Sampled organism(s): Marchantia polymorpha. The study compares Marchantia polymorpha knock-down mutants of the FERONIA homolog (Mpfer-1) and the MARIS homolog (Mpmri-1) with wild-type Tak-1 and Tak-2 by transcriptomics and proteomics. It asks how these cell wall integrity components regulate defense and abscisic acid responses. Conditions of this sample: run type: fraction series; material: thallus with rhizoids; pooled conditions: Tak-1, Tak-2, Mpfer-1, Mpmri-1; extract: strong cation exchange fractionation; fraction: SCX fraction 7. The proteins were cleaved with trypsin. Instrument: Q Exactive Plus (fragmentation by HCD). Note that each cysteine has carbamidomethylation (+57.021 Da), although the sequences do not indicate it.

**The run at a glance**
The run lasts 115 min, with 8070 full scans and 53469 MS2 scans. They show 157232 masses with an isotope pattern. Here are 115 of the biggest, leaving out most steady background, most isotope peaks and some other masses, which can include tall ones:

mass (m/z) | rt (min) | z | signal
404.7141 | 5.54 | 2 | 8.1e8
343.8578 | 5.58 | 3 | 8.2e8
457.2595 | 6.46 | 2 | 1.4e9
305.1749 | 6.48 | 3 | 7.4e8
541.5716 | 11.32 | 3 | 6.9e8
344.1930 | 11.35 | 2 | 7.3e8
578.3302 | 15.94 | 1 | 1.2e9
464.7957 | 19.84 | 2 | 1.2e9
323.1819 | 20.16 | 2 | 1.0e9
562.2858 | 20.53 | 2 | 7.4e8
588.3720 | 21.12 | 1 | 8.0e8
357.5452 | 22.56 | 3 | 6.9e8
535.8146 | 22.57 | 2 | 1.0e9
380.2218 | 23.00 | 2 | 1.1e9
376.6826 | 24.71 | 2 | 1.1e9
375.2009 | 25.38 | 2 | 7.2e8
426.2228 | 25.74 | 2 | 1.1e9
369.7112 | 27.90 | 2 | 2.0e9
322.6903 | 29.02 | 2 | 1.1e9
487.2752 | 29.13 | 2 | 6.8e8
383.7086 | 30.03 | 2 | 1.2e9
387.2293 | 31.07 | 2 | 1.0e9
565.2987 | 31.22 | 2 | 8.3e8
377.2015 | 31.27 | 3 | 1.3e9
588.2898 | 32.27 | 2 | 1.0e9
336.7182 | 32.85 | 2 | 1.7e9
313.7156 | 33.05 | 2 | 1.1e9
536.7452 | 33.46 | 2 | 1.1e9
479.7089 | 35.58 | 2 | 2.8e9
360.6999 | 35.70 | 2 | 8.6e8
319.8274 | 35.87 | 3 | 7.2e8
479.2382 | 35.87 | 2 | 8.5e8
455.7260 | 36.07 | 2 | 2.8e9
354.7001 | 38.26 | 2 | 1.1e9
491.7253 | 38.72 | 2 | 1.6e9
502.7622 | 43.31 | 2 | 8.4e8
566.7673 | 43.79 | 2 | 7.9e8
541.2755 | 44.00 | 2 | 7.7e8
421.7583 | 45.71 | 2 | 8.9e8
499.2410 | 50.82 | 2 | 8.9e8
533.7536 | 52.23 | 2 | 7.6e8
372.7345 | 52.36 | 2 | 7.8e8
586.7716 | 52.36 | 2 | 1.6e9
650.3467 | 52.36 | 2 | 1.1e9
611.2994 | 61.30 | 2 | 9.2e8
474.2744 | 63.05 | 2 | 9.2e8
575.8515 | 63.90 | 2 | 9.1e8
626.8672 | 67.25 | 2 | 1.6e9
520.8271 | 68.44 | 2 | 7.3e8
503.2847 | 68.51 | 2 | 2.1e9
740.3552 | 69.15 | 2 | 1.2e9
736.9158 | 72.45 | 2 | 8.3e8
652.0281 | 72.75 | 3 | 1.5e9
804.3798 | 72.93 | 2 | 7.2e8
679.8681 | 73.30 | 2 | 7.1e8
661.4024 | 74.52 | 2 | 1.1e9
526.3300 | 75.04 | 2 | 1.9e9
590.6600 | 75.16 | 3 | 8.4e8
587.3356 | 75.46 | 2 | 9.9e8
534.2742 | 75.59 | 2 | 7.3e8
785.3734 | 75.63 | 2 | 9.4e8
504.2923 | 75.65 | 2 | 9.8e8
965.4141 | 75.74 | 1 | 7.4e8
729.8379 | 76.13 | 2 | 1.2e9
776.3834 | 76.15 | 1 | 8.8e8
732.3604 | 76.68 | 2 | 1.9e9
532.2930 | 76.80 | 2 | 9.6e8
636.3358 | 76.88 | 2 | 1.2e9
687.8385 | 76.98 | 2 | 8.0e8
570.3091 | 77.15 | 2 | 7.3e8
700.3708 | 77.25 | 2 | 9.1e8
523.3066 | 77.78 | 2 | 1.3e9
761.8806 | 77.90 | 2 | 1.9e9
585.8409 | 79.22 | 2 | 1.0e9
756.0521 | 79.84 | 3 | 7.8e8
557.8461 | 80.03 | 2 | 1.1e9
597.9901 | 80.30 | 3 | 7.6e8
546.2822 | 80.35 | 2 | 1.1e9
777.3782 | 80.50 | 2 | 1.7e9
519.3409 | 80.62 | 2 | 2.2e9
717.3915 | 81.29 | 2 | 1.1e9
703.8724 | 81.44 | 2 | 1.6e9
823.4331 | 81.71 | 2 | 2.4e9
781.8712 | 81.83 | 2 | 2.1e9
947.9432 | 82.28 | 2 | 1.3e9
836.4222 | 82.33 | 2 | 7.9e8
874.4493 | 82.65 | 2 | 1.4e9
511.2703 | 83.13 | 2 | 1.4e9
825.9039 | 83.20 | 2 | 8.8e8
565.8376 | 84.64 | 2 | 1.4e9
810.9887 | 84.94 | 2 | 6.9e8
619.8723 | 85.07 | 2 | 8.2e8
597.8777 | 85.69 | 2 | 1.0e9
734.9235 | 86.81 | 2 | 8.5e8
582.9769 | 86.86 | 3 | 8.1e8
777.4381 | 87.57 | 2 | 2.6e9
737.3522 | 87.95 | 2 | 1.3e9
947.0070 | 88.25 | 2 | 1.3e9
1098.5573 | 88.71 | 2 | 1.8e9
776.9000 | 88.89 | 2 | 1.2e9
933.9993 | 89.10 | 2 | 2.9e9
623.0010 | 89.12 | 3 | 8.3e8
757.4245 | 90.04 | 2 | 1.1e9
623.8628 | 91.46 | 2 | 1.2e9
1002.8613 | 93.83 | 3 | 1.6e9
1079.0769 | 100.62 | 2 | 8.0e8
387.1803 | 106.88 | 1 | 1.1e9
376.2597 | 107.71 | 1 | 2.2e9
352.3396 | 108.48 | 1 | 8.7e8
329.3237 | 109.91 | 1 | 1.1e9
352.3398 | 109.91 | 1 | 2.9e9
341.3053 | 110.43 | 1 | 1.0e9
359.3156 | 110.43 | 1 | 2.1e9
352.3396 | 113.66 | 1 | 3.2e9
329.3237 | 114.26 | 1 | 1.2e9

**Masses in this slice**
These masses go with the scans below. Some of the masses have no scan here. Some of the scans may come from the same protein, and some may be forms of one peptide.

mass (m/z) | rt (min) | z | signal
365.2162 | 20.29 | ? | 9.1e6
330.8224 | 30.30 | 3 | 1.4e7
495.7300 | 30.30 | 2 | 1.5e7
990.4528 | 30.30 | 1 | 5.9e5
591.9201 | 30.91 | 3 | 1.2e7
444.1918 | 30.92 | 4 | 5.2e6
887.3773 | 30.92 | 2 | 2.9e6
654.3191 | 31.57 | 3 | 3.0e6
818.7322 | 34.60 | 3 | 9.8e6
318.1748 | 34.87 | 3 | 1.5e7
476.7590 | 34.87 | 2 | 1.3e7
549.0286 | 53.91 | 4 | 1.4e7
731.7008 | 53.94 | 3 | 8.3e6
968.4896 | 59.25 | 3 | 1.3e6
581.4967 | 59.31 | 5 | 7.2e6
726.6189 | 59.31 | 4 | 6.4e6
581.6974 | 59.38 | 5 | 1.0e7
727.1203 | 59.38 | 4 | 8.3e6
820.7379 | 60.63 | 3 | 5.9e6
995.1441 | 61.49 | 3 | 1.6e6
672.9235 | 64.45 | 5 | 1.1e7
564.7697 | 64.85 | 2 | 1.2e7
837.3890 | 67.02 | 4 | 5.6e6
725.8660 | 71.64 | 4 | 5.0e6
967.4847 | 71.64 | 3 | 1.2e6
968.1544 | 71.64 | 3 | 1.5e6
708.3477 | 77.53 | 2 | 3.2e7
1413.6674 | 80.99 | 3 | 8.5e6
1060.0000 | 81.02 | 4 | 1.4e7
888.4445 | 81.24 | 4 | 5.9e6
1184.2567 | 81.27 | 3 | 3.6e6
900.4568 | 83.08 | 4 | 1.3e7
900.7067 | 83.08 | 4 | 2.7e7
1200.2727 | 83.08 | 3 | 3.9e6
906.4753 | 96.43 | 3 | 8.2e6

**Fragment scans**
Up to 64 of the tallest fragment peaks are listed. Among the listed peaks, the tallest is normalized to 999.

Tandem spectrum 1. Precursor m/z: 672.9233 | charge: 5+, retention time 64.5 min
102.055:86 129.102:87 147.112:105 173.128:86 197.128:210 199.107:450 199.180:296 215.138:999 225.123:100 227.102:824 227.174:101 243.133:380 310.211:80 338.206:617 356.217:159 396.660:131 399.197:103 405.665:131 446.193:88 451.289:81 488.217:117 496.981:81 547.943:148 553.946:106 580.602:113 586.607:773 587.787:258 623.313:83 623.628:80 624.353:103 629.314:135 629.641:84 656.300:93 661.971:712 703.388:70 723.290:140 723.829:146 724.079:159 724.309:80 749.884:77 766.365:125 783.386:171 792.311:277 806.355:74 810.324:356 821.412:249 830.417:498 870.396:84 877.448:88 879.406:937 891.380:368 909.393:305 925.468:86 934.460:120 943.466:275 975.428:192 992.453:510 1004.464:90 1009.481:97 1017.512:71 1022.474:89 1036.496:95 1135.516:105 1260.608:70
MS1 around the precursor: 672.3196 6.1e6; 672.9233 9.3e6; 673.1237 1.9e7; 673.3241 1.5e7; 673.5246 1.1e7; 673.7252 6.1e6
Interpreted peaks: [(147.112, "y1"), (399.197, "y3"), (975.428, "y8"), (488.217, "y8^2+"), (766.365, "y13^2+"), (879.406, "y15^2+"), (586.607, "y15^3+"), (992.453, "y17^2+"), (661.971, "y17^3+"), (243.133, "b2"), (356.217, "b3"), (129.102, "y1-H2O"), (877.448, "y8-H3PO4"), (830.417, "y15-H3PO4^2+"), (870.396, "y15-H2O^2+"), (943.466, "y17-H3PO4^2+"), (225.123, "b2-H2O"), (338.206, "b3-H2O"), (451.289, "b4-H2O"), (1260.608, "b11-H2O"), (102.055, "a1"), (215.138, "a2"), (197.128, "int. VP"), (199.107, "int. PT"), (199.180, "int. IL-CO"), (227.102, "int. PE"), (227.174, "int. IL"), (723.290, "int. PTHEEE")]
ID: EILLPTHEEESVPEPEAEKEVPSS[Phospho]PKHDK
Confidence in the match: 75%
Lower-ranked matches: EILLPTHEEESVPEPEAEKEVPS[Phospho]SPKHDK 15%
Source protein: Uncharacterized protein (MARPO_0081s0068, A0A2R6WKH0)

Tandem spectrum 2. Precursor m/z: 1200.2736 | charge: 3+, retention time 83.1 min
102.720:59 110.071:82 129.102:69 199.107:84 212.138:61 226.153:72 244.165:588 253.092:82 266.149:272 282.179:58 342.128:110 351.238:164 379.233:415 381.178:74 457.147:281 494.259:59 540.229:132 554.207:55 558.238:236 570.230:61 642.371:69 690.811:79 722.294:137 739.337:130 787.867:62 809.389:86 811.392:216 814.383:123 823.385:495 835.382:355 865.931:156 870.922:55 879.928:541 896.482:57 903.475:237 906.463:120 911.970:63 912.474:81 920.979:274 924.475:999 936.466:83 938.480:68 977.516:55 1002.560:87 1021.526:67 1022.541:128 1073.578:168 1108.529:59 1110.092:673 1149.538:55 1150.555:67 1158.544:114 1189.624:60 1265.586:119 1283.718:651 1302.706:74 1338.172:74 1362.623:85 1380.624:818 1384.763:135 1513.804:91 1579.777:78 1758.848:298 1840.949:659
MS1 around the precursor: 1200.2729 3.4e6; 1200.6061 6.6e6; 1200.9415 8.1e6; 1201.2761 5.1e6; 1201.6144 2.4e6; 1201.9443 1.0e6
Interpreted peaks: [(244.165, "y2"), (903.475, "y8"), (1073.578, "y10"), (1283.718, "y12"), (1384.763, "y13"), (1513.804, "y14"), (1840.949, "y17"), (920.979, "y17^2+"), (977.516, "y18^2+"), (1110.092, "y21^2+"), (1338.172, "y25^2+"), (253.092, "b2"), (811.392, "b7"), (924.475, "b8"), (1021.526, "b9"), (1265.586, "b11"), (1380.624, "b12"), (690.811, "b12^2+"), (739.337, "b13^2+"), (787.867, "b14^2+"), (823.385, "b15^2+"), (1758.848, "b16"), (879.928, "b16^2+"), (1158.544, "b21^2+"), (129.102, "y1-H2O"), (226.153, "y2-H2O"), (911.970, "y17-H2O^2+"), (906.463, "b8-H2O"), (1362.623, "b12-H2O"), (814.383, "b15-H2O^2+"), (870.922, "b16-H2O^2+"), (1149.538, "b21-H2O^2+"), (896.482, "a8"), (199.107, "int. PT"), (266.149, "int. PPA"), (282.179, "int. PAI"), (342.128, "int. PED"), (379.233, "int. PPAI"), (381.178, "int. DPPA"), (554.207, "int. PEDDP"), (558.238, "int. PTEET"), (110.071, "H immonium"), (912.474, "y17-H2O^2+ iso1")]
ID: HDKETSLLPEDDPPAIPTEETPIAVTQETSIPK
Confidence in the match: 99%
Source protein: Uncharacterized protein (MARPO_0081s0068, A0A2R6WKH0)

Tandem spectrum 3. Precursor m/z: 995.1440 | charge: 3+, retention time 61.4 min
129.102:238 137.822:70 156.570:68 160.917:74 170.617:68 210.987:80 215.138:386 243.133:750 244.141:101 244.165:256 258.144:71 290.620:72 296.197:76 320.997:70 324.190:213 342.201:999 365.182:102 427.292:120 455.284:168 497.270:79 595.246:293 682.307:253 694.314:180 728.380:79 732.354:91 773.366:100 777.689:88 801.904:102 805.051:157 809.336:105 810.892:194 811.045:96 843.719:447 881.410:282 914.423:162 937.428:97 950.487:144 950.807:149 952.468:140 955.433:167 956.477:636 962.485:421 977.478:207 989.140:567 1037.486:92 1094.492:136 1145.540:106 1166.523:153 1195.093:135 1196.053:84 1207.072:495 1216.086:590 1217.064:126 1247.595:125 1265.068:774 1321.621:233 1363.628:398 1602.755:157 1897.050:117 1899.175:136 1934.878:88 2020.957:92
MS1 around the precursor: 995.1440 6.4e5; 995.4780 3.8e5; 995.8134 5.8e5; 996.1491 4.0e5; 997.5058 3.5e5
Interpreted peaks: [(244.165, "y2"), (595.246, "y5"), (694.314, "y6"), (809.336, "y7"), (937.428, "y8"), (682.307, "y12^2+"), (1265.068, "y22^2+"), (1321.621, "y23^2+"), (881.410, "y23^3+"), (243.133, "b2"), (342.201, "b3"), (455.284, "b4"), (1195.093, "b21^2+"), (129.102, "y1-H2O"), (497.270, "y5-H3PO4"), (1216.086, "y22-H3PO4^2+"), (324.190, "b3-H2O"), (801.904, "b14-H2O^2+"), (215.138, "a2"), (427.292, "a4"), (962.485, "prec-H3PO4^3+"), (989.140, "prec-H2O^3+"), (258.144, "int. KE")]
ID: EIVLPTHEEESVKEPEAEKDVPSS[Phospho]PK
Confidence in the match: 75%
Lower-ranked matches: EIVLPTHEEESVKEPEAEKDVPS[Phospho]SPK 15%
Source protein: Uncharacterized protein (MARPO_0081s0068, A0A2R6WKH0)

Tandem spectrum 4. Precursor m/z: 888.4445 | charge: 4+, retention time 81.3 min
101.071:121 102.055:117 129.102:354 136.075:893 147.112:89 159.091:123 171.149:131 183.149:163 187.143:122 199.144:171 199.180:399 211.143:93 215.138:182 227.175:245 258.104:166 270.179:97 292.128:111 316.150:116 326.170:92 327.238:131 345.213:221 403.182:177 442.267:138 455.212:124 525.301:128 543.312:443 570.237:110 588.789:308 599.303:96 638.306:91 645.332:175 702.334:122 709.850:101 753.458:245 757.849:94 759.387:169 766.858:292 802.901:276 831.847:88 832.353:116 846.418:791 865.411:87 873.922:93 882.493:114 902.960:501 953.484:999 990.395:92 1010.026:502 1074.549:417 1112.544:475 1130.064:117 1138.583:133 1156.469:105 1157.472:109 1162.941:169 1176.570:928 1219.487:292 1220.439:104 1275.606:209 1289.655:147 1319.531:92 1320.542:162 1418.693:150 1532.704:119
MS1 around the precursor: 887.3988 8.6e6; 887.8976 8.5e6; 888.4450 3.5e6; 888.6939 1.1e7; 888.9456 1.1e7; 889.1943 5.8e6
Interpreted peaks: [(147.112, "y1"), (345.213, "y3"), (1176.570, "y11"), (588.789, "y11^2+"), (1289.655, "y12"), (645.332, "y12^2+"), (1418.693, "y13"), (709.850, "y13^2+"), (759.387, "y14^2+"), (802.901, "y15^2+"), (846.418, "y16^2+"), (902.960, "y17^2+"), (953.484, "y18^2+"), (1010.026, "y19^2+"), (1074.549, "y20^2+"), (1138.583, "y21^2+"), (327.238, "b3"), (442.267, "b4"), (543.312, "b5"), (882.493, "b8"), (1112.544, "b10"), (1275.606, "b11"), (638.306, "b11^2+"), (702.334, "b12^2+"), (1532.704, "b13"), (766.858, "b13^2+"), (873.922, "b15^2+"), (129.102, "y1-H2O"), (316.150, "y6-NH3^2+"), (1130.064, "y21-NH3^2+"), (211.143, "b2-NH3"), (525.301, "b5-H2O"), (757.849, "b13-H2O^2+"), (865.411, "b15-NH3^2+"), (171.149, "int. VV-CO"), (187.143, "int. IT-CO"), (199.144, "int. VV"), (215.138, "int. IT"), (292.128, "int. YQ"), (403.182, "int. SSVE"), (455.212, "int. PIED"), (570.237, "int. PIEDD"), (101.071, "Q immonium"), (102.055, "E immonium"), (136.075, "Y immonium")]
ID: KVVDTPIEDDYQEITLSSVEIPSKESESSPTK
Confidence in the match: 99%
Source protein: Uncharacterized protein (MARPO_0081s0068, A0A2R6WKH0)

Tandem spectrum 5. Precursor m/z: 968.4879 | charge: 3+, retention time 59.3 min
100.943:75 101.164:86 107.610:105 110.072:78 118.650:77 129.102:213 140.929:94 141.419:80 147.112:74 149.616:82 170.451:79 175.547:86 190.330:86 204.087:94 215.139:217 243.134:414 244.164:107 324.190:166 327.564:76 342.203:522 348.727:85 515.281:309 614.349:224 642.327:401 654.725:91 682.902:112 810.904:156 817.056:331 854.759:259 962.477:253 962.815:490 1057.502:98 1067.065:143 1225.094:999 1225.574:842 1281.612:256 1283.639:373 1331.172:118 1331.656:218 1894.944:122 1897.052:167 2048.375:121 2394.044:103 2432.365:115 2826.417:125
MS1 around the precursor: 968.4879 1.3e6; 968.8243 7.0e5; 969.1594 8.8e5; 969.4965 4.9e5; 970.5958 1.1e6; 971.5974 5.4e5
Interpreted peaks: [(147.112, "y1"), (244.164, "y2"), (515.281, "y5"), (614.349, "y6"), (1283.639, "y12"), (642.327, "y12^2+"), (1057.502, "y19^2+"), (1225.094, "y22^2+"), (1281.612, "y23^2+"), (854.759, "y23^3+"), (1331.172, "y24^2+"), (243.134, "b2"), (342.203, "b3"), (810.904, "b14^2+"), (129.102, "y1-H2O"), (324.190, "b3-H2O"), (215.139, "a2"), (962.477, "prec-H2O^3+"), (962.815, "prec-NH3^3+"), (110.072, "H immonium")]
ID: EIVLPTHEEESVKEPEAEKDVPSSPK
Confidence in the match: 90%
Source protein: Uncharacterized protein (MARPO_0081s0068, A0A2R6WKH0)

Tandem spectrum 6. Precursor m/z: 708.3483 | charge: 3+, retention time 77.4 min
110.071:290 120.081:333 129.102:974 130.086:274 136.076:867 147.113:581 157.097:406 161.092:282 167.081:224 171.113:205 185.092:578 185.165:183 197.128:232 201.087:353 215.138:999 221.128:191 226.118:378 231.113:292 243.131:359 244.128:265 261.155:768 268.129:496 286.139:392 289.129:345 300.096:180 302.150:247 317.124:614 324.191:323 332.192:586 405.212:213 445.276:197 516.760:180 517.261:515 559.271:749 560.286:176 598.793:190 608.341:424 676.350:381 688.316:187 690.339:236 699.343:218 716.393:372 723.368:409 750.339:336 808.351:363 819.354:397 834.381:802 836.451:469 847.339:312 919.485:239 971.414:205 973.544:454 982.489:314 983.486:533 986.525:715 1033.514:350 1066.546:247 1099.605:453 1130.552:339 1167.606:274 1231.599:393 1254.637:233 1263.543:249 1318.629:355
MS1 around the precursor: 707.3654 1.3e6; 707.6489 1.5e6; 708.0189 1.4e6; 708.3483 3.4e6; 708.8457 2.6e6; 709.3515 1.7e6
Interpreted peaks: [(147.113, "y1"), (559.271, "y5"), (688.316, "y6"), (819.354, "y7"), (1263.543, "y11"), (750.339, "y13^2+"), (834.381, "y15^2+"), (243.131, "b2"), (129.102, "y1-H2O"), (130.086, "y1-NH3"), (324.191, "b3-H2O"), (215.138, "a2"), (110.071, "H immonium")]
ID: EIVLPAHVEESVMEPDAEK isolated at M+1
Confidence in the match: 90%
Source protein: Uncharacterized protein (MARPO_0081s0068, A0A2R6WKH0)

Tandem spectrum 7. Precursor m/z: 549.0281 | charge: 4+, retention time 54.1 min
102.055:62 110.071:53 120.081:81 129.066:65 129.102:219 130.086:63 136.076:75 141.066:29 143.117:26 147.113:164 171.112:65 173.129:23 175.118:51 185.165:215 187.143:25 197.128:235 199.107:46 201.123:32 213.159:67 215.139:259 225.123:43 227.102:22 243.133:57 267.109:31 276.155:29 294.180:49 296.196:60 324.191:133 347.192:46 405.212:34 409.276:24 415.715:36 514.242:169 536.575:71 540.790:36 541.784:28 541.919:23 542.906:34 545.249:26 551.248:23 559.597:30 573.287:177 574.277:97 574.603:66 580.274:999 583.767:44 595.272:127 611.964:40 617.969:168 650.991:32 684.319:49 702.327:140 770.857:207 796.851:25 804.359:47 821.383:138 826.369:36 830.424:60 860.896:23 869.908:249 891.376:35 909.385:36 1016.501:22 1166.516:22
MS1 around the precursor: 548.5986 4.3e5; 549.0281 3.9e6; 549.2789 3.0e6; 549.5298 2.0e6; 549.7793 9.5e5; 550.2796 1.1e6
Compared with scan 5, the neutral mass is about 710.36 Da lighter. Shared peaks include that scan's b2 and y1. Shifted by that mass, divided by the ion's charge: that scan's y12 to 573.287 (y5 here), y22^2+ to 869.908 (y15^2+ here), y23^3+ to 617.969 (y16^3+ here).
Interpreted peaks: [(147.113, "y1"), (276.155, "y2"), (347.192, "y3"), (573.287, "y5"), (702.327, "y6"), (830.424, "y7"), (415.715, "y7^2+"), (770.857, "y13^2+"), (514.242, "y13^3+"), (821.383, "y14^2+"), (869.908, "y15^2+"), (580.274, "y15^3+"), (617.969, "y16^3+"), (650.991, "y17^3+"), (243.133, "b2"), (129.102, "y1-H2O"), (130.086, "y1-NH3"), (684.319, "y6-H2O"), (860.896, "y15-H2O^2+"), (225.123, "b2-H2O"), (324.191, "b3-H2O"), (102.055, "a1"), (215.139, "a2"), (171.112, "int. PT-CO"), (185.165, "int. IV-CO"), (199.107, "int. PT"), (213.159, "int. IV"), (227.102, "int. EP"), (267.109, "int. HE"), (110.071, "H immonium")]
ID: EIVLPTHEEESVKEPEAEK
Confidence in the match: 99%
Source protein: Uncharacterized protein (MARPO_0081s0068, A0A2R6WKH0)

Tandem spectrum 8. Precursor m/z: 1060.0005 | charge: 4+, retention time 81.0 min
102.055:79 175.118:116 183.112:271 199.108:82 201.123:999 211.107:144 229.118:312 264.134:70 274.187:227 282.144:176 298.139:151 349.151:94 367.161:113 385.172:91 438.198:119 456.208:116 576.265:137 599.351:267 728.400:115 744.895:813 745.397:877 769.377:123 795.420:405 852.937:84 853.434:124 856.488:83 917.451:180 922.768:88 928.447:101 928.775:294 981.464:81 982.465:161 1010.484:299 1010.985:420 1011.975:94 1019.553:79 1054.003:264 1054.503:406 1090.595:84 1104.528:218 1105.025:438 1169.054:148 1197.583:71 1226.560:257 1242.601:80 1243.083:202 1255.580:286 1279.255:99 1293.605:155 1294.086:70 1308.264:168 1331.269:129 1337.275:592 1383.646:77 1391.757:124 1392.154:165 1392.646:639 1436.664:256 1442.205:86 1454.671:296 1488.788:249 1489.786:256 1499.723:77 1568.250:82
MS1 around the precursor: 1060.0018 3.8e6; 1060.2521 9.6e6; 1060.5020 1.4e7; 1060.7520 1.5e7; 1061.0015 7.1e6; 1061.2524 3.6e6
Interpreted peaks: [(175.118, "y1"), (274.187, "y2"), (599.351, "y5"), (728.400, "y6"), (856.488, "y7"), (1019.553, "y8"), (1090.595, "y9"), (1391.757, "y12"), (1488.788, "y13"), (744.895, "y13^2+"), (795.420, "y14^2+"), (852.937, "y15^2+"), (917.451, "y16^2+"), (1010.484, "y18^2+"), (1054.003, "y19^2+"), (1104.528, "y20^2+"), (1169.054, "y21^2+"), (1242.601, "y22^2+"), (1392.154, "y25^2+"), (928.447, "y25^3+"), (229.118, "b2"), (1454.671, "b14"), (1383.646, "y25-NH3^2+"), (211.107, "b2-H2O"), (298.139, "b3-H2O"), (385.172, "b4-H2O"), (456.208, "b5-H2O"), (1436.664, "b14-H2O"), (102.055, "a1"), (201.123, "a2"), (199.108, "int. PT"), (576.265, "int. PTTFE"), (745.397, "y13^2+ iso1"), (853.434, "y15^2+ iso1"), (928.775, "y25^3+ iso1"), (1010.985, "y18^2+ iso1"), (1054.503, "y19^2+ iso1"), (1105.025, "y20^2+ iso1"), (1489.786, "y13 iso1")]
ID: EVSSASSDVIQHDVPTTFETSGEEDTPPGFAYKEPVEVR
Confidence in the match: 99%
Source protein: Uncharacterized protein (MARPO_0081s0068, A0A2R6WKH0)

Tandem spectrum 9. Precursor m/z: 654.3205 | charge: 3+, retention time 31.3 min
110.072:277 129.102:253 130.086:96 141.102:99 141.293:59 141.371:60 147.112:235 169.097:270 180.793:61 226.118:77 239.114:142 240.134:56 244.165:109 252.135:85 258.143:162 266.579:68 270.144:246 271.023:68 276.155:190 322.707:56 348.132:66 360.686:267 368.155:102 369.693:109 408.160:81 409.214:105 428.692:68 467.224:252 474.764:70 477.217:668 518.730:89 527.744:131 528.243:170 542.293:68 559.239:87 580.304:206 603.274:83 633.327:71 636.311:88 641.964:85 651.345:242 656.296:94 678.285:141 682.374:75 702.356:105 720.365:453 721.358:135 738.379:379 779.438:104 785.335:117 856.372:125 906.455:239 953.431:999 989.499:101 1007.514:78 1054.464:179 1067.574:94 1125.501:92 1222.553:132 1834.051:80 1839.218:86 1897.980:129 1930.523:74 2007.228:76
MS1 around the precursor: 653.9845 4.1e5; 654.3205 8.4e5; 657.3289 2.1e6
Interpreted peaks: [(147.112, "y1"), (276.155, "y2"), (528.243, "y4"), (656.296, "y5"), (785.335, "y6"), (856.372, "y7"), (428.692, "y7^2+"), (953.431, "y8"), (477.217, "y8^2+"), (1054.464, "y9"), (527.744, "y9^2+"), (1125.501, "y10"), (1222.553, "y11"), (239.114, "b2"), (368.155, "b3"), (467.224, "b4"), (580.304, "b5"), (651.345, "b6"), (738.379, "b7"), (369.693, "b7^2+"), (906.455, "b9"), (1007.514, "b10"), (129.102, "y1-H2O"), (130.086, "y1-NH3"), (258.143, "y2-H2O"), (518.730, "y9-H2O^2+"), (603.274, "y11-NH3^2+"), (633.327, "b6-H2O"), (720.365, "b7-H2O"), (360.686, "b7-H2O^2+"), (409.214, "b8-H2O^2+"), (989.499, "b10-H2O"), (141.102, "int. PA-CO"), (169.097, "int. PA"), (252.135, "int. PAT-H2O"), (270.144, "int. PAT"), (678.285, "int. PAEQHD"), (110.072, "H immonium")]
ID: HTEVIASPATPAEQHDEK isolated at M+1
Confidence in the match: 99%
Source protein: Uncharacterized protein (MARPO_0081s0068, A0A2R6WKH0)

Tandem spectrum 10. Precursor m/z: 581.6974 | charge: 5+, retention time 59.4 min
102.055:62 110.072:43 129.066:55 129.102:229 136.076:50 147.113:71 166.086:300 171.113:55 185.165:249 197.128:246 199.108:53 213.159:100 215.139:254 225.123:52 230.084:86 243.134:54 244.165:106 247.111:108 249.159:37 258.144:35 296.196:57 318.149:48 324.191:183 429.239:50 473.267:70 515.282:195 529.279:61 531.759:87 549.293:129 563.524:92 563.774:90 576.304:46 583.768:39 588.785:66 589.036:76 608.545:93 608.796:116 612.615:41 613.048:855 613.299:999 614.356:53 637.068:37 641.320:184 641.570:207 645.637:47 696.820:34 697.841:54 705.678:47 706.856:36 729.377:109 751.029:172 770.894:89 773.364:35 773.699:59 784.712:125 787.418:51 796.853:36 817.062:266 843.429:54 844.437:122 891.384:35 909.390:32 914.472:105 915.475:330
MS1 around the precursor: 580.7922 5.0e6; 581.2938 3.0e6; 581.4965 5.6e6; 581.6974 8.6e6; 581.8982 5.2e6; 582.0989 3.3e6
Interpreted peaks: [(147.113, "y1"), (244.165, "y2"), (515.282, "y5"), (258.144, "y5^2+"), (614.356, "y6"), (729.377, "y7"), (429.239, "y8^2+"), (529.279, "y10^2+"), (770.894, "y14^2+"), (576.304, "y16^3+"), (751.029, "y20^3+"), (784.712, "y21^3+"), (817.062, "y22^3+"), (243.134, "b2"), (129.102, "y1-H2O"), (697.841, "y13-H2O^2+"), (225.123, "b2-H2O"), (324.191, "b3-H2O"), (102.055, "a1"), (215.139, "a2"), (110.072, "H immonium")]
ID: EIVLPTHEEESVKEPEAEKDVPSSPK isolated at M+1
Confidence in the match: 99%
Source protein: Uncharacterized protein (MARPO_0081s0068, A0A2R6WKH0)

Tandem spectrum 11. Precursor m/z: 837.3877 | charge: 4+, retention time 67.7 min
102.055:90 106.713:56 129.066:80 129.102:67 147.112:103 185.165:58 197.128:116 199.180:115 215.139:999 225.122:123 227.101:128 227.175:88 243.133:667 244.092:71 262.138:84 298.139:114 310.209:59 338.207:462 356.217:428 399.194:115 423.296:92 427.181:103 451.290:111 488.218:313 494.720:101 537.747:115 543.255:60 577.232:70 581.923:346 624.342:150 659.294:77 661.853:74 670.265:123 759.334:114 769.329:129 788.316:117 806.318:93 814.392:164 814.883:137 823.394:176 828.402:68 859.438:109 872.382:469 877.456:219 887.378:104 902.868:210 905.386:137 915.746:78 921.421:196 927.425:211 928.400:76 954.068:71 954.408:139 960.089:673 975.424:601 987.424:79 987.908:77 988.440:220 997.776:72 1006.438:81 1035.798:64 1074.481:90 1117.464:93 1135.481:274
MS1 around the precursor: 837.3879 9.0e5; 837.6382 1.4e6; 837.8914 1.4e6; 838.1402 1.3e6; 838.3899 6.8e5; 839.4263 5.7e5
Interpreted peaks: [(147.112, "y1"), (262.138, "y2"), (399.194, "y3"), (624.342, "y5"), (975.424, "y8"), (488.218, "y8^2+"), (1074.481, "y9"), (537.747, "y9^2+"), (659.294, "y11^2+"), (759.334, "y13^2+"), (872.382, "y15^2+"), (581.923, "y15^3+"), (987.424, "y17^2+"), (960.089, "y25^3+"), (997.776, "y26^3+"), (243.133, "b2"), (356.217, "b3"), (129.102, "y1-H2O"), (877.456, "y8-H3PO4"), (823.394, "y15-H3PO4^2+"), (928.400, "y16-NH3^2+"), (225.122, "b2-H2O"), (338.207, "b3-H2O"), (451.290, "b4-H2O"), (102.055, "a1"), (215.139, "a2"), (197.128, "int. VP"), (199.180, "int. IL-CO"), (227.101, "int. EP"), (227.175, "int. IL"), (244.092, "int. EN"), (298.139, "int. PEA"), (427.181, "int. EPEA"), (577.232, "int. PSS[Phospho]PK"), (670.265, "int. PEAENE")]
ID: EILLPPHEEESVTEPEAENEVPSS[Phospho]PKHDK
Confidence in the match: 80%
Lower-ranked matches: EILLPPHEEESVTEPEAENEVPS[Phospho]SPKHDK 10%
Source protein: Uncharacterized protein (MARPO_0081s0068, A0A2R6WKH0)

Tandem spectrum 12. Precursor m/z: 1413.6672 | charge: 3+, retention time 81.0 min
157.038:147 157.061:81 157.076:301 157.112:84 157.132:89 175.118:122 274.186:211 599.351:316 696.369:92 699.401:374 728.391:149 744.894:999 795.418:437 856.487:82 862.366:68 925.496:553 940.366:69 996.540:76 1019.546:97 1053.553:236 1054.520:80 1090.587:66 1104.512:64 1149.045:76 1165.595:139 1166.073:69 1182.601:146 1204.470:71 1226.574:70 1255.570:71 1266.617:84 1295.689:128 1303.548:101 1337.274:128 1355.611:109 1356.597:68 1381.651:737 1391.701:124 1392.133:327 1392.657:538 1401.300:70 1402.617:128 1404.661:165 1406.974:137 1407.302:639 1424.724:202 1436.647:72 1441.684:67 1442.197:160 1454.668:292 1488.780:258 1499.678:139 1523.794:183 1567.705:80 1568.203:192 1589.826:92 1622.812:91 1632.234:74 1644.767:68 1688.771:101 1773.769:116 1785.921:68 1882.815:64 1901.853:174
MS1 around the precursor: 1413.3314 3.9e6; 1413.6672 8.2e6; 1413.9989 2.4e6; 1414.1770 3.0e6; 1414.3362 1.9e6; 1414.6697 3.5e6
Interpreted peaks: [(175.118, "y1"), (274.186, "y2"), (599.351, "y5"), (728.391, "y6"), (856.487, "y7"), (1019.546, "y8"), (1090.587, "y9"), (696.369, "y12^2+"), (1488.780, "y13"), (744.894, "y13^2+"), (1589.826, "y14"), (795.418, "y14^2+"), (1104.512, "y20^2+"), (1441.684, "y26^2+"), (862.366, "b9"), (1355.611, "b13"), (1454.668, "b14"), (1436.647, "b14-H2O"), (1406.974, "prec-H2O^3+"), (1407.302, "prec-NH3^3+"), (1442.197, "y26^2+ iso1")]
ID: EVSSASSDVIQHDVPTTFETSGEEDTPPGFAYKEPVEVR isolated at M+2
Confidence in the match: 90%
Source protein: Uncharacterized protein (MARPO_0081s0068, A0A2R6WKH0)

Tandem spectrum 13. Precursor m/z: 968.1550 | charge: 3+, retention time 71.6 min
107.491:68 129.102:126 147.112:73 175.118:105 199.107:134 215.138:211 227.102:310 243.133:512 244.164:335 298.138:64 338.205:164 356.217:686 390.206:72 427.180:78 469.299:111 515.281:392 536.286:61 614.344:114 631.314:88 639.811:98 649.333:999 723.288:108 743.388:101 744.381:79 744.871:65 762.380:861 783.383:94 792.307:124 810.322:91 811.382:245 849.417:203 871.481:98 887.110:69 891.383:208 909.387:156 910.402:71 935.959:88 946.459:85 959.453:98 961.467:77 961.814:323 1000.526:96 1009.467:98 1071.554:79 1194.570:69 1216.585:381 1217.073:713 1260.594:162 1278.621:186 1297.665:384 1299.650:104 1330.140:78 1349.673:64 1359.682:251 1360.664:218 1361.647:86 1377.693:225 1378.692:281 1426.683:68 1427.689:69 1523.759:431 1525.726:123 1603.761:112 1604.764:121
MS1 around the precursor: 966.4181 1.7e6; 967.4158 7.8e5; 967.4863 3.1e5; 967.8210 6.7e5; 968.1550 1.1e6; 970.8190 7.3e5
Interpreted peaks: [(147.112, "y1"), (244.164, "y2"), (515.281, "y5"), (614.344, "y6"), (743.388, "y7"), (871.481, "y8"), (1000.526, "y9"), (1071.554, "y10"), (536.286, "y10^2+"), (1297.665, "y12"), (649.333, "y12^2+"), (1426.683, "y13"), (1523.759, "y14"), (762.380, "y14^2+"), (1216.585, "y22^2+"), (243.133, "b2"), (356.217, "b3"), (469.299, "b4"), (1278.621, "b11"), (639.811, "b11^2+"), (1377.693, "b12"), (1603.761, "b14"), (129.102, "y1-H2O"), (338.205, "b3-H2O"), (1260.594, "b11-H2O"), (1359.682, "b12-H2O"), (215.138, "a2"), (961.467, "prec-H2O^3+"), (961.814, "prec-NH3^3+"), (199.107, "int. PT"), (227.102, "int. PE"), (298.138, "int. PEA"), (427.180, "int. EPEA"), (723.288, "int. PTHEEE"), (1378.692, "b12 iso1"), (1427.689, "y13 iso1"), (1604.764, "b14 iso1")]
ID: EILLPTHEEESVPEPEAEKEVPSSPK isolated at M+2
Confidence in the match: 99%
Source protein: Uncharacterized protein (MARPO_0081s0068, A0A2R6WKH0)

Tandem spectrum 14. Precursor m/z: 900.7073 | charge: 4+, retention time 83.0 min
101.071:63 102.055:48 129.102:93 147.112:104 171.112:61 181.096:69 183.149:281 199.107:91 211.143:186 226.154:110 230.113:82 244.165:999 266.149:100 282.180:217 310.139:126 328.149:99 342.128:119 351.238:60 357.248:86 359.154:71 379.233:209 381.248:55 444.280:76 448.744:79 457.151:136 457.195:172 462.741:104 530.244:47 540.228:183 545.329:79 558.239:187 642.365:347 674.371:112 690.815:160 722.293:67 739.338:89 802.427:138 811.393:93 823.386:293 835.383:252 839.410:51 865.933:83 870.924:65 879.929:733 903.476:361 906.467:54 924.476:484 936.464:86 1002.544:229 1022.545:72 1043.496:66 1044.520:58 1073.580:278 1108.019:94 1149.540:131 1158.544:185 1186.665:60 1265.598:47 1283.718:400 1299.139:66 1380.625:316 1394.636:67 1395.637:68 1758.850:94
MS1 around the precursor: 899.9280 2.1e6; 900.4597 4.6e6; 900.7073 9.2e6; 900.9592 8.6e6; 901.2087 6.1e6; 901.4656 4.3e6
Interpreted peaks: [(147.112, "y1"), (244.165, "y2"), (357.248, "y3"), (444.280, "y4"), (545.329, "y5"), (674.371, "y6"), (802.427, "y7"), (903.476, "y8"), (1002.544, "y9"), (1073.580, "y10"), (1186.665, "y11"), (1283.718, "y12"), (642.365, "y12^2+"), (811.393, "b7"), (924.476, "b8"), (462.741, "b8^2+"), (1265.598, "b11"), (1380.625, "b12"), (690.815, "b12^2+"), (739.338, "b13^2+"), (823.386, "b15^2+"), (1758.850, "b16"), (879.929, "b16^2+"), (1043.496, "b19^2+"), (1108.019, "b20^2+"), (1158.544, "b21^2+"), (1299.139, "b24^2+"), (129.102, "y1-H2O"), (226.154, "y2-H2O"), (906.467, "b8-H2O"), (870.924, "b16-H2O^2+"), (1149.540, "b21-H2O^2+"), (171.112, "int. AV"), (181.096, "int. PT-H2O"), (183.149, "int. LP-CO"), (199.107, "int. PT"), (211.143, "int. LP"), (230.113, "int. TQ"), (266.149, "int. PPA"), (282.180, "int. PAI"), (310.139, "int. DPP"), (328.149, "int. PTE"), (342.128, "int. PED"), (359.154, "int. TQE"), (379.233, "int. PPAI"), (381.248, "int. PIAV"), (457.195, "int. PTEE"), (558.239, "int. PTEET"), (101.071, "Q immonium"), (102.055, "E immonium")]
ID: HDKETSLLPEDDPPAIPTEETPIAVTQETSIPK isolated at M+1
Confidence in the match: 99%
Source protein: Uncharacterized protein (MARPO_0081s0068, A0A2R6WKH0)

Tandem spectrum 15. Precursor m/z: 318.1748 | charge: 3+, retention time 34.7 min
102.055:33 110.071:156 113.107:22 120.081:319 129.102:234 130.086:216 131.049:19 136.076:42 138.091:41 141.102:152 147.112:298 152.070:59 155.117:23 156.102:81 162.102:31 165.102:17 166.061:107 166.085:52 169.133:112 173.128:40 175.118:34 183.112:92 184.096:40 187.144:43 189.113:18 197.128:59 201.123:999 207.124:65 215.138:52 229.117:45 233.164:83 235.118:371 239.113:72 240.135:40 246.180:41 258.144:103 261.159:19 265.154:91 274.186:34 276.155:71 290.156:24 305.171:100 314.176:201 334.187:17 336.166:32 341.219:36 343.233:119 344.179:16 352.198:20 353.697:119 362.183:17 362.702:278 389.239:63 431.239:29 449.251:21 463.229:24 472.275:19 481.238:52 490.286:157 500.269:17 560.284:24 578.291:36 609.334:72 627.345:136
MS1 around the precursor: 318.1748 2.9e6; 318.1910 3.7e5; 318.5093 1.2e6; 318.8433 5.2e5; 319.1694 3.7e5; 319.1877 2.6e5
Interpreted peaks: [(147.112, "y1"), (276.155, "y2"), (389.239, "y3"), (490.286, "y4"), (627.345, "y5"), (314.176, "y5^2+"), (362.702, "y6^2+"), (229.117, "b2"), (463.229, "b4"), (129.102, "y1-H2O"), (130.086, "y1-NH3"), (258.144, "y2-H2O"), (472.275, "y4-H2O"), (609.334, "y5-H2O"), (305.171, "y5-H2O^2+"), (353.697, "y6-H2O^2+"), (201.123, "a2"), (187.144, "int. TL-CO"), (197.128, "int. TL-H2O"), (207.124, "int. PH-CO"), (215.138, "int. TL"), (235.118, "int. PH"), (239.113, "int. HT"), (334.187, "int. HTL-H2O"), (336.166, "int. PHT"), (344.179, "int. TLE"), (352.198, "int. HTL"), (449.251, "int. LPHT"), (481.238, "int. HTLE"), (578.291, "int. PHTLE"), (102.055, "E immonium"), (110.071, "H immonium")]
ID: DLPHTLEK
Confidence in the match: 99%
Source protein: Uncharacterized protein (MARPO_0081s0068, A0A2R6WKH0)

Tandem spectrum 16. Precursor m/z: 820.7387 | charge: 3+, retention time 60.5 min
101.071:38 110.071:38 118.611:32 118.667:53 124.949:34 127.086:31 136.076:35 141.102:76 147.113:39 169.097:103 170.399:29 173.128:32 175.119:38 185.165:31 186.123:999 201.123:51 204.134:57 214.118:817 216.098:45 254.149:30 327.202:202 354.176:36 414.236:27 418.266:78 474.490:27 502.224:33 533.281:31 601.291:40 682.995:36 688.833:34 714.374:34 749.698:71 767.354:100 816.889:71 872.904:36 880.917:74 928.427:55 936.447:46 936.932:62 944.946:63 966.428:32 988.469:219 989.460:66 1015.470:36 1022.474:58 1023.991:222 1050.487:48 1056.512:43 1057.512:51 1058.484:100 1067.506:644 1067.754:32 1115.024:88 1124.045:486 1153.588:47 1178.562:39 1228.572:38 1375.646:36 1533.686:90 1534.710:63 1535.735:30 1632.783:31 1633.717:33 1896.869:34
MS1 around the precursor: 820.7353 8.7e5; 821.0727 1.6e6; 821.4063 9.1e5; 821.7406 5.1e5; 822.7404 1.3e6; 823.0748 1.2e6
Interpreted peaks: [(147.113, "y1"), (204.134, "y2"), (418.266, "y4"), (928.427, "y8"), (1056.512, "y9"), (1228.572, "y11"), (1375.646, "y12"), (767.354, "y14^2+"), (1632.783, "y15"), (816.889, "y15^2+"), (880.917, "y16^2+"), (944.946, "y17^2+"), (988.469, "y18^2+"), (1023.991, "y19^2+"), (1067.506, "y20^2+"), (1124.045, "y21^2+"), (749.698, "y21^3+"), (214.118, "b2"), (327.202, "b3"), (414.236, "b4"), (201.123, "y4-NH3^2+"), (936.447, "y17-NH3^2+"), (1015.470, "y19-NH3^2+"), (1058.484, "y20-H2O^2+"), (1115.024, "y21-H2O^2+"), (186.123, "a2"), (216.098, "int. SQ"), (101.071, "Q immonium"), (110.071, "H immonium"), (1057.512, "y9 iso1")]
ID: NVISASQQVGTFGDKHEEDTLGK
Confidence in the match: 99%
Source protein: Uncharacterized protein (MARPO_0081s0068, A0A2R6WKH0)

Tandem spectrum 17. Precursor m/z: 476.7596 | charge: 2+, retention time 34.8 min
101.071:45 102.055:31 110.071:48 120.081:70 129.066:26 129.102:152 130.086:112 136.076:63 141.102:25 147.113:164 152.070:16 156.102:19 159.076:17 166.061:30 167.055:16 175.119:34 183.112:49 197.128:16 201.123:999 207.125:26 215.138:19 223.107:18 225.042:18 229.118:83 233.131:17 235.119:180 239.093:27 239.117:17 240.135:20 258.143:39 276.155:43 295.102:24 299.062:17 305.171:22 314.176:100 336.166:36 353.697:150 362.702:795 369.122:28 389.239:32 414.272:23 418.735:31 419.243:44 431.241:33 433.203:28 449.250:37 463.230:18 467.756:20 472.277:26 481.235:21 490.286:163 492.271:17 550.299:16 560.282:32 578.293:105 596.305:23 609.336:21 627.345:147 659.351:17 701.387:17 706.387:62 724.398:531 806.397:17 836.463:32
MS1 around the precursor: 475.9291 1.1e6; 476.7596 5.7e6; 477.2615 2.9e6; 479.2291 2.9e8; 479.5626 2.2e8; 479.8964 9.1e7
The same neutral mass as scan 15, in a different charge state and at about the same time. Recurring here: scan 15's b4, y1, y2, y3, y4, y5, y5^2+ and y6^2+.
Interpreted peaks: [(147.113, "y1"), (276.155, "y2"), (389.239, "y3"), (490.286, "y4"), (627.345, "y5"), (314.176, "y5^2+"), (724.398, "y6"), (362.702, "y6^2+"), (419.243, "y7^2+"), (229.118, "b2"), (463.230, "b4"), (806.397, "b7"), (129.102, "y1-H2O"), (130.086, "y1-NH3"), (258.143, "y2-H2O"), (472.277, "y4-H2O"), (609.336, "y5-H2O"), (305.171, "y5-H2O^2+"), (706.387, "y6-H2O"), (353.697, "y6-H2O^2+"), (659.351, "b6-H2O"), (201.123, "a2"), (467.756, "prec-H2O^2+"), (197.128, "int. TL-H2O"), (207.125, "int. PH-CO"), (215.138, "int. TL"), (235.119, "int. PH"), (336.166, "int. PHT"), (449.250, "int. LPHT"), (578.293, "int. PHTLE"), (102.055, "E immonium"), (110.071, "H immonium")]
ID: DLPHTLEK
Confidence in the match: 99%
Source protein: Uncharacterized protein (MARPO_0081s0068, A0A2R6WKH0)

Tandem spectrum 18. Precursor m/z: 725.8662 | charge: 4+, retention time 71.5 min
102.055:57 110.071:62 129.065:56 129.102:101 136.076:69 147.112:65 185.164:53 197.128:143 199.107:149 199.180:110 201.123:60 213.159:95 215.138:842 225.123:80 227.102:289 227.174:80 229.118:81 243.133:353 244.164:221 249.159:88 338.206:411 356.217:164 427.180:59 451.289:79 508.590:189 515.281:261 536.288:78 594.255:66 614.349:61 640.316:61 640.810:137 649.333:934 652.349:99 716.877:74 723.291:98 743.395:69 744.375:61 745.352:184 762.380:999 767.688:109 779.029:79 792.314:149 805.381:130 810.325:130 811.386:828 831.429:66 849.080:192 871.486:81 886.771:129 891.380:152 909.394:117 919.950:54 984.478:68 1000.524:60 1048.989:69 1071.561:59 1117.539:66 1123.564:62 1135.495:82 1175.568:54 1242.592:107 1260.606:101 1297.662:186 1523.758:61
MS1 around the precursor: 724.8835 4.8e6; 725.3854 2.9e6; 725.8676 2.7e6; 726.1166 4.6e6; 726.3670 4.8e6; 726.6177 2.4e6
Interpreted peaks: [(147.112, "y1"), (244.164, "y2"), (515.281, "y5"), (614.349, "y6"), (743.395, "y7"), (871.486, "y8"), (1000.524, "y9"), (1071.561, "y10"), (536.288, "y10^2+"), (1297.662, "y12"), (649.333, "y12^2+"), (1523.758, "y14"), (762.380, "y14^2+"), (508.590, "y14^3+"), (919.950, "y17^2+"), (984.478, "y18^2+"), (1048.989, "y19^2+"), (745.352, "y20^3+"), (779.029, "y21^3+"), (811.386, "y22^3+"), (849.080, "y23^3+"), (886.771, "y24^3+"), (243.133, "b2"), (356.217, "b3"), (129.102, "y1-H2O"), (225.123, "b2-H2O"), (338.206, "b3-H2O"), (451.289, "b4-H2O"), (1260.606, "b11-H2O"), (102.055, "a1"), (215.138, "a2"), (197.128, "int. VP"), (199.107, "int. PT"), (199.180, "int. IL-CO"), (201.123, "int. EV-CO"), (227.102, "int. PE"), (227.174, "int. IL"), (229.118, "int. EV"), (427.180, "int. EPEA"), (723.291, "int. PTHEEE"), (110.071, "H immonium")]
ID: EILLPTHEEESVPEPEAEKEVPSSPK
Confidence in the match: 99%
Source protein: Uncharacterized protein (MARPO_0081s0068, A0A2R6WKH0)

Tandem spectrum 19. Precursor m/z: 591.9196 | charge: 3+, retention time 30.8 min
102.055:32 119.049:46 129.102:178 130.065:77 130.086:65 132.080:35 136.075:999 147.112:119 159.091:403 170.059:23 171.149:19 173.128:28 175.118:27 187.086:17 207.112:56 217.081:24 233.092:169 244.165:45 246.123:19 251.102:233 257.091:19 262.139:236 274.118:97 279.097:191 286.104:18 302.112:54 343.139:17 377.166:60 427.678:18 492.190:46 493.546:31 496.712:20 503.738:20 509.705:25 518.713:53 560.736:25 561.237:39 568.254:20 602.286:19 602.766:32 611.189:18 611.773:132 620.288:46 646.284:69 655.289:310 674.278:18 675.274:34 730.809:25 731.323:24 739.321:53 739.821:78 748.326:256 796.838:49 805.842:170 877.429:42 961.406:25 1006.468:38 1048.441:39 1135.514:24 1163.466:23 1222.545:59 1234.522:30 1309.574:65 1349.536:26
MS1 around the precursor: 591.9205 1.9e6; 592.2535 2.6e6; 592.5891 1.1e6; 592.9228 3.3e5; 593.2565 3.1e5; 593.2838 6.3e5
Interpreted peaks: [(147.112, "y1"), (262.139, "y2"), (377.166, "y3"), (492.190, "y4"), (620.288, "y5"), (877.429, "y7"), (1006.468, "y8"), (503.738, "y8^2+"), (1135.514, "y9"), (568.254, "y9^2+"), (1222.545, "y10"), (611.773, "y10^2+"), (1309.574, "y11"), (655.289, "y11^2+"), (748.326, "y12^2+"), (805.842, "y13^2+"), (279.097, "b2"), (129.102, "y1-H2O"), (130.086, "y1-NH3"), (602.766, "y10-H2O^2+"), (646.284, "y11-H2O^2+"), (739.321, "y12-H2O^2+"), (739.821, "y12-NH3^2+"), (796.838, "y13-H2O^2+"), (251.102, "a2"), (217.081, "int. SE"), (246.123, "int. WS-CO"), (274.118, "int. WS"), (302.112, "int. DW"), (102.055, "E immonium"), (136.075, "Y immonium"), (159.091, "W immonium")]
ID: YDWSSEEEKKDDDK
Confidence in the match: 99%
Source protein: Uncharacterized protein (MARPO_0081s0068, A0A2R6WKH0)

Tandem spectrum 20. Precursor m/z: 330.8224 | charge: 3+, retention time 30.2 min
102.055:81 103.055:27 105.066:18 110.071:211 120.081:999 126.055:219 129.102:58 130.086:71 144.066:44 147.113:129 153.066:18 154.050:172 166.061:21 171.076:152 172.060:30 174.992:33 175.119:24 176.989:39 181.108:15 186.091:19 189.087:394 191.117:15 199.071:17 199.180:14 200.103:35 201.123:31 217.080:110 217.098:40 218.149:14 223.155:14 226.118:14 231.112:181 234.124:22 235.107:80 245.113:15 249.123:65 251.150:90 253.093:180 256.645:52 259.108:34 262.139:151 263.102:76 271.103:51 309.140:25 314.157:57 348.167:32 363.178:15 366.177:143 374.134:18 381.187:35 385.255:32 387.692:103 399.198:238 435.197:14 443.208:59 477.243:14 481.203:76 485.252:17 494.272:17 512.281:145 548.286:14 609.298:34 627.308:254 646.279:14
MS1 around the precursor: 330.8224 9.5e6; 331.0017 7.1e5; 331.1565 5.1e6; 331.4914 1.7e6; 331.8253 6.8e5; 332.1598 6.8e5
Interpreted peaks: [(147.113, "y1"), (262.139, "y2"), (399.198, "y3"), (200.103, "y3^2+"), (512.281, "y4"), (256.645, "y4^2+"), (627.308, "y5"), (314.157, "y5^2+"), (387.692, "y6^2+"), (217.080, "b2"), (129.102, "y1-H2O"), (130.086, "y1-NH3"), (245.113, "y2-NH3"), (381.187, "y3-H2O"), (494.272, "y4-H2O"), (609.298, "y5-H2O"), (443.208, "y7-H2O^2+"), (199.071, "b2-H2O"), (189.087, "a2"), (223.155, "int. LH-CO"), (235.107, "int. FD-CO"), (251.150, "int. LH"), (253.093, "int. HD"), (263.102, "int. FD"), (366.177, "int. DLH"), (481.203, "int. DLHD"), (102.055, "E immonium"), (110.071, "H immonium"), (120.081, "F immonium")]
ID: SEFDLHDK
Confidence in the match: 99%
Source protein: Uncharacterized protein (MARPO_0081s0068, A0A2R6WKH0)

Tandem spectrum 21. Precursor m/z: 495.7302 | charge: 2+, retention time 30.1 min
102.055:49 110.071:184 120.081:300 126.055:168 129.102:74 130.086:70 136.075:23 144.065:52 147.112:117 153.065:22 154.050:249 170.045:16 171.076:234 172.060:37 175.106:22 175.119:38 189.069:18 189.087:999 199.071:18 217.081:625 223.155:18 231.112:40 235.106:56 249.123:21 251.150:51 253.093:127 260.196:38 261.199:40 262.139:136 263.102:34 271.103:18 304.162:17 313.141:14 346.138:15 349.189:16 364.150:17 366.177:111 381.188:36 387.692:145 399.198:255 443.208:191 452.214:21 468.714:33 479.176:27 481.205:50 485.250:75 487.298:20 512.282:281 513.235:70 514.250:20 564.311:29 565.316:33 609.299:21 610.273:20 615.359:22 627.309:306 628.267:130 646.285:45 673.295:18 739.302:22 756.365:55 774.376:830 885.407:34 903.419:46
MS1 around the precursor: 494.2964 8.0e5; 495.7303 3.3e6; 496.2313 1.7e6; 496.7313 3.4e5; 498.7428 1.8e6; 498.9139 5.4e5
The same neutral mass as scan 20, at another charge and at about the same time. Shared peaks include scan 20's b2, y1, y2, y3, y4, y5 and y6^2+.
Interpreted peaks: [(147.112, "y1"), (262.139, "y2"), (399.198, "y3"), (512.282, "y4"), (627.309, "y5"), (774.376, "y6"), (387.692, "y6^2+"), (903.419, "y7"), (452.214, "y7^2+"), (217.081, "b2"), (364.150, "b3"), (479.176, "b4"), (129.102, "y1-H2O"), (130.086, "y1-NH3"), (381.188, "y3-H2O"), (609.299, "y5-H2O"), (756.365, "y6-H2O"), (885.407, "y7-H2O"), (443.208, "y7-H2O^2+"), (199.071, "b2-H2O"), (346.138, "b3-H2O"), (189.087, "a2"), (223.155, "int. LH-CO"), (235.106, "int. FD-CO"), (251.150, "int. LH"), (253.093, "int. HD"), (263.102, "int. FD"), (366.177, "int. DLH"), (481.205, "int. DLHD"), (102.055, "E immonium"), (110.071, "H immonium"), (120.081, "F immonium")]
ID: SEFDLHDK
Confidence in the match: 99%
Source protein: Uncharacterized protein (MARPO_0081s0068, A0A2R6WKH0)

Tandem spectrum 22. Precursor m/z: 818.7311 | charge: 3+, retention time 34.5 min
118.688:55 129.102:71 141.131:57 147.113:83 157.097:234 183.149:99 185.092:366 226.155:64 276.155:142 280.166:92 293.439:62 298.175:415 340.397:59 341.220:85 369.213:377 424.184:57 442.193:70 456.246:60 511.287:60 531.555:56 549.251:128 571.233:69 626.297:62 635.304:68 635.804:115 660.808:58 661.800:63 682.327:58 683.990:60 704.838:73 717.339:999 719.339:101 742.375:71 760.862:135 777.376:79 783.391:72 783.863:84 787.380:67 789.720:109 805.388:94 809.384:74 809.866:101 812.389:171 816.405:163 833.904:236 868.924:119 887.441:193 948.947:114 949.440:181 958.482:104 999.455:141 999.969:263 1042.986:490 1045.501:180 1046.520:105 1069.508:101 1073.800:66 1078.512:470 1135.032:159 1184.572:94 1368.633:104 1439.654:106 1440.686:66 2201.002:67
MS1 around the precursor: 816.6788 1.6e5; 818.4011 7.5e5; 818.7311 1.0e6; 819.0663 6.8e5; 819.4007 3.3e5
Interpreted peaks: [(147.113, "y1"), (276.155, "y2"), (549.251, "y5"), (717.339, "y7"), (816.405, "y8"), (887.441, "y9"), (958.482, "y10"), (1045.501, "y11"), (635.304, "y13^2+"), (805.388, "y16^2+"), (833.904, "y17^2+"), (948.947, "y19^2+"), (1042.986, "y21^2+"), (1078.512, "y22^2+"), (719.339, "y22^3+"), (185.092, "b2"), (298.175, "b3"), (369.213, "b4"), (456.246, "b5"), (787.380, "b8"), (1184.572, "b12"), (704.838, "b14^2+"), (783.863, "b16^2+"), (868.924, "b18^2+"), (129.102, "y1-H2O"), (626.297, "y13-H2O^2+"), (1069.508, "y22-H2O^2+"), (280.166, "b3-H2O"), (157.097, "a2"), (812.389, "prec-H2O^3+"), (226.155, "int. PK"), (442.193, "int. PAGSE"), (571.233, "int. PAGSEE"), (635.804, "y13^2+ iso1")]
ID: SPIASTTEGPKDSHSAAVPAGSEEK isolated at M+1
Confidence in the match: 99%
Source protein: Uncharacterized protein (MARPO_0081s0068, A0A2R6WKH0)

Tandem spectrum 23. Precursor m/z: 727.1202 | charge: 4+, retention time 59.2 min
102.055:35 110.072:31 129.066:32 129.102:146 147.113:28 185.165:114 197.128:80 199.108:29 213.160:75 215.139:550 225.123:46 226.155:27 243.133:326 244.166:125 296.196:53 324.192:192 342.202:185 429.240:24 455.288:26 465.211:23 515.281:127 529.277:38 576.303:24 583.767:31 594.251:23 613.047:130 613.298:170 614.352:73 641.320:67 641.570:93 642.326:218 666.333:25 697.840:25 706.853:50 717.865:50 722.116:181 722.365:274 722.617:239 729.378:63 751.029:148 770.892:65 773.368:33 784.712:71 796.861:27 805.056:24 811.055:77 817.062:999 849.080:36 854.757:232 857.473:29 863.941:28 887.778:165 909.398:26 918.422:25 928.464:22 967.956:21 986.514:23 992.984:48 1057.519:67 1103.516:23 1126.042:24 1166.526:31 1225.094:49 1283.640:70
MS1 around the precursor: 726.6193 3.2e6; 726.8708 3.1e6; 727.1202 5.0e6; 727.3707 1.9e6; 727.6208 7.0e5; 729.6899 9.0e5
Interpreted peaks: [(147.113, "y1"), (244.166, "y2"), (515.281, "y5"), (614.352, "y6"), (729.378, "y7"), (857.473, "y8"), (429.240, "y8^2+"), (986.514, "y9"), (529.277, "y10^2+"), (1283.640, "y12"), (642.326, "y12^2+"), (706.853, "y13^2+"), (770.892, "y14^2+"), (863.941, "y16^2+"), (576.303, "y16^3+"), (928.464, "y17^2+"), (992.984, "y18^2+"), (1057.519, "y19^2+"), (1126.042, "y20^2+"), (751.029, "y20^3+"), (784.712, "y21^3+"), (1225.094, "y22^2+"), (817.062, "y22^3+"), (854.757, "y23^3+"), (641.320, "y23^4+"), (887.778, "y24^3+"), (243.133, "b2"), (342.202, "b3"), (455.288, "b4"), (129.102, "y1-H2O"), (226.155, "y2-H2O"), (697.840, "y13-H2O^2+"), (225.123, "b2-H2O"), (324.192, "b3-H2O"), (102.055, "a1"), (215.139, "a2"), (722.116, "prec-H2O^4+"), (722.365, "prec-NH3^4+"), (185.165, "int. IV-CO"), (197.128, "int. VP"), (199.108, "int. PT"), (213.160, "int. IV"), (465.211, "int. PTHE"), (594.251, "int. PTHEE"), (110.072, "H immonium"), (641.570, "y23^4+ iso1"), (722.617, "prec-NH3^4+ iso1")]
ID: EIVLPTHEEESVKEPEAEKDVPSSPK isolated at M+2
Confidence in the match: 99%
Source protein: Uncharacterized protein (MARPO_0081s0068, A0A2R6WKH0)

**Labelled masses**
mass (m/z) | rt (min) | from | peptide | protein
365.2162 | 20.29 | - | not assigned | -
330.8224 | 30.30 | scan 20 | SEFDLHDK | Uncharacterized protein (A0A2R6WKH0)
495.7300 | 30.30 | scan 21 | SEFDLHDK | Uncharacterized protein (A0A2R6WKH0)
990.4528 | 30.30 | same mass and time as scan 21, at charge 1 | SEFDLHDK | Uncharacterized protein (A0A2R6WKH0)
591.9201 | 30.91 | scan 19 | YDWSSEEEKKDDDK | Uncharacterized protein (A0A2R6WKH0)
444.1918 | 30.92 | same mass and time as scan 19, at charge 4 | YDWSSEEEKKDDDK | Uncharacterized protein (A0A2R6WKH0)
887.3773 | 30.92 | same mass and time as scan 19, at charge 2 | YDWSSEEEKKDDDK | Uncharacterized protein (A0A2R6WKH0)
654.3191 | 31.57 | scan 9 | HTEVIASPATPAEQHDEK isolated at M+1 | Uncharacterized protein (A0A2R6WKH0)
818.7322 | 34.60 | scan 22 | SPIASTTEGPKDSHSAAVPAGSEEK isolated at M+1 | Uncharacterized protein (A0A2R6WKH0)
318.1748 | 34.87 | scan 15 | DLPHTLEK | Uncharacterized protein (A0A2R6WKH0)
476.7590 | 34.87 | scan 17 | DLPHTLEK | Uncharacterized protein (A0A2R6WKH0)
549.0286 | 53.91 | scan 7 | EIVLPTHEEESVKEPEAEK | Uncharacterized protein (A0A2R6WKH0)
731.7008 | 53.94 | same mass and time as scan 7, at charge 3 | EIVLPTHEEESVKEPEAEK | Uncharacterized protein (A0A2R6WKH0)
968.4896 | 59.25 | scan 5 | EIVLPTHEEESVKEPEAEKDVPSSPK | Uncharacterized protein (A0A2R6WKH0)
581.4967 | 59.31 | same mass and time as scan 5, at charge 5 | EIVLPTHEEESVKEPEAEKDVPSSPK | Uncharacterized protein (A0A2R6WKH0)
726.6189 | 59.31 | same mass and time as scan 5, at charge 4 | EIVLPTHEEESVKEPEAEKDVPSSPK | Uncharacterized protein (A0A2R6WKH0)
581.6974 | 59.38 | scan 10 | EIVLPTHEEESVKEPEAEKDVPSSPK isolated at M+1 | Uncharacterized protein (A0A2R6WKH0)
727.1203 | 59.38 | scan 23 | EIVLPTHEEESVKEPEAEKDVPSSPK isolated at M+2 | Uncharacterized protein (A0A2R6WKH0)
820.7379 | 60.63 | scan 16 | NVISASQQVGTFGDKHEEDTLGK | Uncharacterized protein (A0A2R6WKH0)
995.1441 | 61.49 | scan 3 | EIVLPTHEEESVKEPEAEKDVPSS[Phospho]PK (site uncertain) | Uncharacterized protein (A0A2R6WKH0)
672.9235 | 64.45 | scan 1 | EILLPTHEEESVPEPEAEKEVPSS[Phospho]PKHDK (site uncertain) | Uncharacterized protein (A0A2R6WKH0)
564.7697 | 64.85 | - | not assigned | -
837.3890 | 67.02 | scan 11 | EILLPPHEEESVTEPEAENEVPSS[Phospho]PKHDK (site uncertain) | Uncharacterized protein (A0A2R6WKH0)
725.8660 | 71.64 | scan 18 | EILLPTHEEESVPEPEAEKEVPSSPK | Uncharacterized protein (A0A2R6WKH0)
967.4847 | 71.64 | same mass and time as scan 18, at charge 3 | EILLPTHEEESVPEPEAEKEVPSSPK | Uncharacterized protein (A0A2R6WKH0)
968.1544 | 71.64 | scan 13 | EILLPTHEEESVPEPEAEKEVPSSPK isolated at M+2 | Uncharacterized protein (A0A2R6WKH0)
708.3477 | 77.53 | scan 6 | EIVLPAHVEESVMEPDAEK isolated at M+1 | Uncharacterized protein (A0A2R6WKH0)
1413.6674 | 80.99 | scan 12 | EVSSASSDVIQHDVPTTFETSGEEDTPPGFAYKEPVEVR isolated at M+2 | Uncharacterized protein (A0A2R6WKH0)
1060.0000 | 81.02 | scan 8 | EVSSASSDVIQHDVPTTFETSGEEDTPPGFAYKEPVEVR | Uncharacterized protein (A0A2R6WKH0)
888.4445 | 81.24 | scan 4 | KVVDTPIEDDYQEITLSSVEIPSKESESSPTK | Uncharacterized protein (A0A2R6WKH0)
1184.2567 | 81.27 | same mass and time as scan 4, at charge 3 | KVVDTPIEDDYQEITLSSVEIPSKESESSPTK | Uncharacterized protein (A0A2R6WKH0)
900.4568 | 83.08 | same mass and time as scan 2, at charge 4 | HDKETSLLPEDDPPAIPTEETPIAVTQETSIPK | Uncharacterized protein (A0A2R6WKH0)
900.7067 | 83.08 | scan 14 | HDKETSLLPEDDPPAIPTEETPIAVTQETSIPK isolated at M+1 | Uncharacterized protein (A0A2R6WKH0)
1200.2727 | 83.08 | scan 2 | HDKETSLLPEDDPPAIPTEETPIAVTQETSIPK | Uncharacterized protein (A0A2R6WKH0)
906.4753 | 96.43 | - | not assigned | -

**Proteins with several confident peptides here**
- Scans 1, 2, 3, 4, 5, 6, 7, 8, 9, 10, 11, 12, 13, 14, 15, 16, 17, 18, 19, 20, 21, 22 and 23: 15 peptides of Uncharacterized protein (MARPO_0081s0068, A0A2R6WKH0). These scans cover residues 367-389, 391-404, 446-470, 513-544, 557-595, 686-693, 833-851, 1102-1109, 1147-1205, 1376-1401, 1602-1630 and 1745-1762 of its 9934 residues.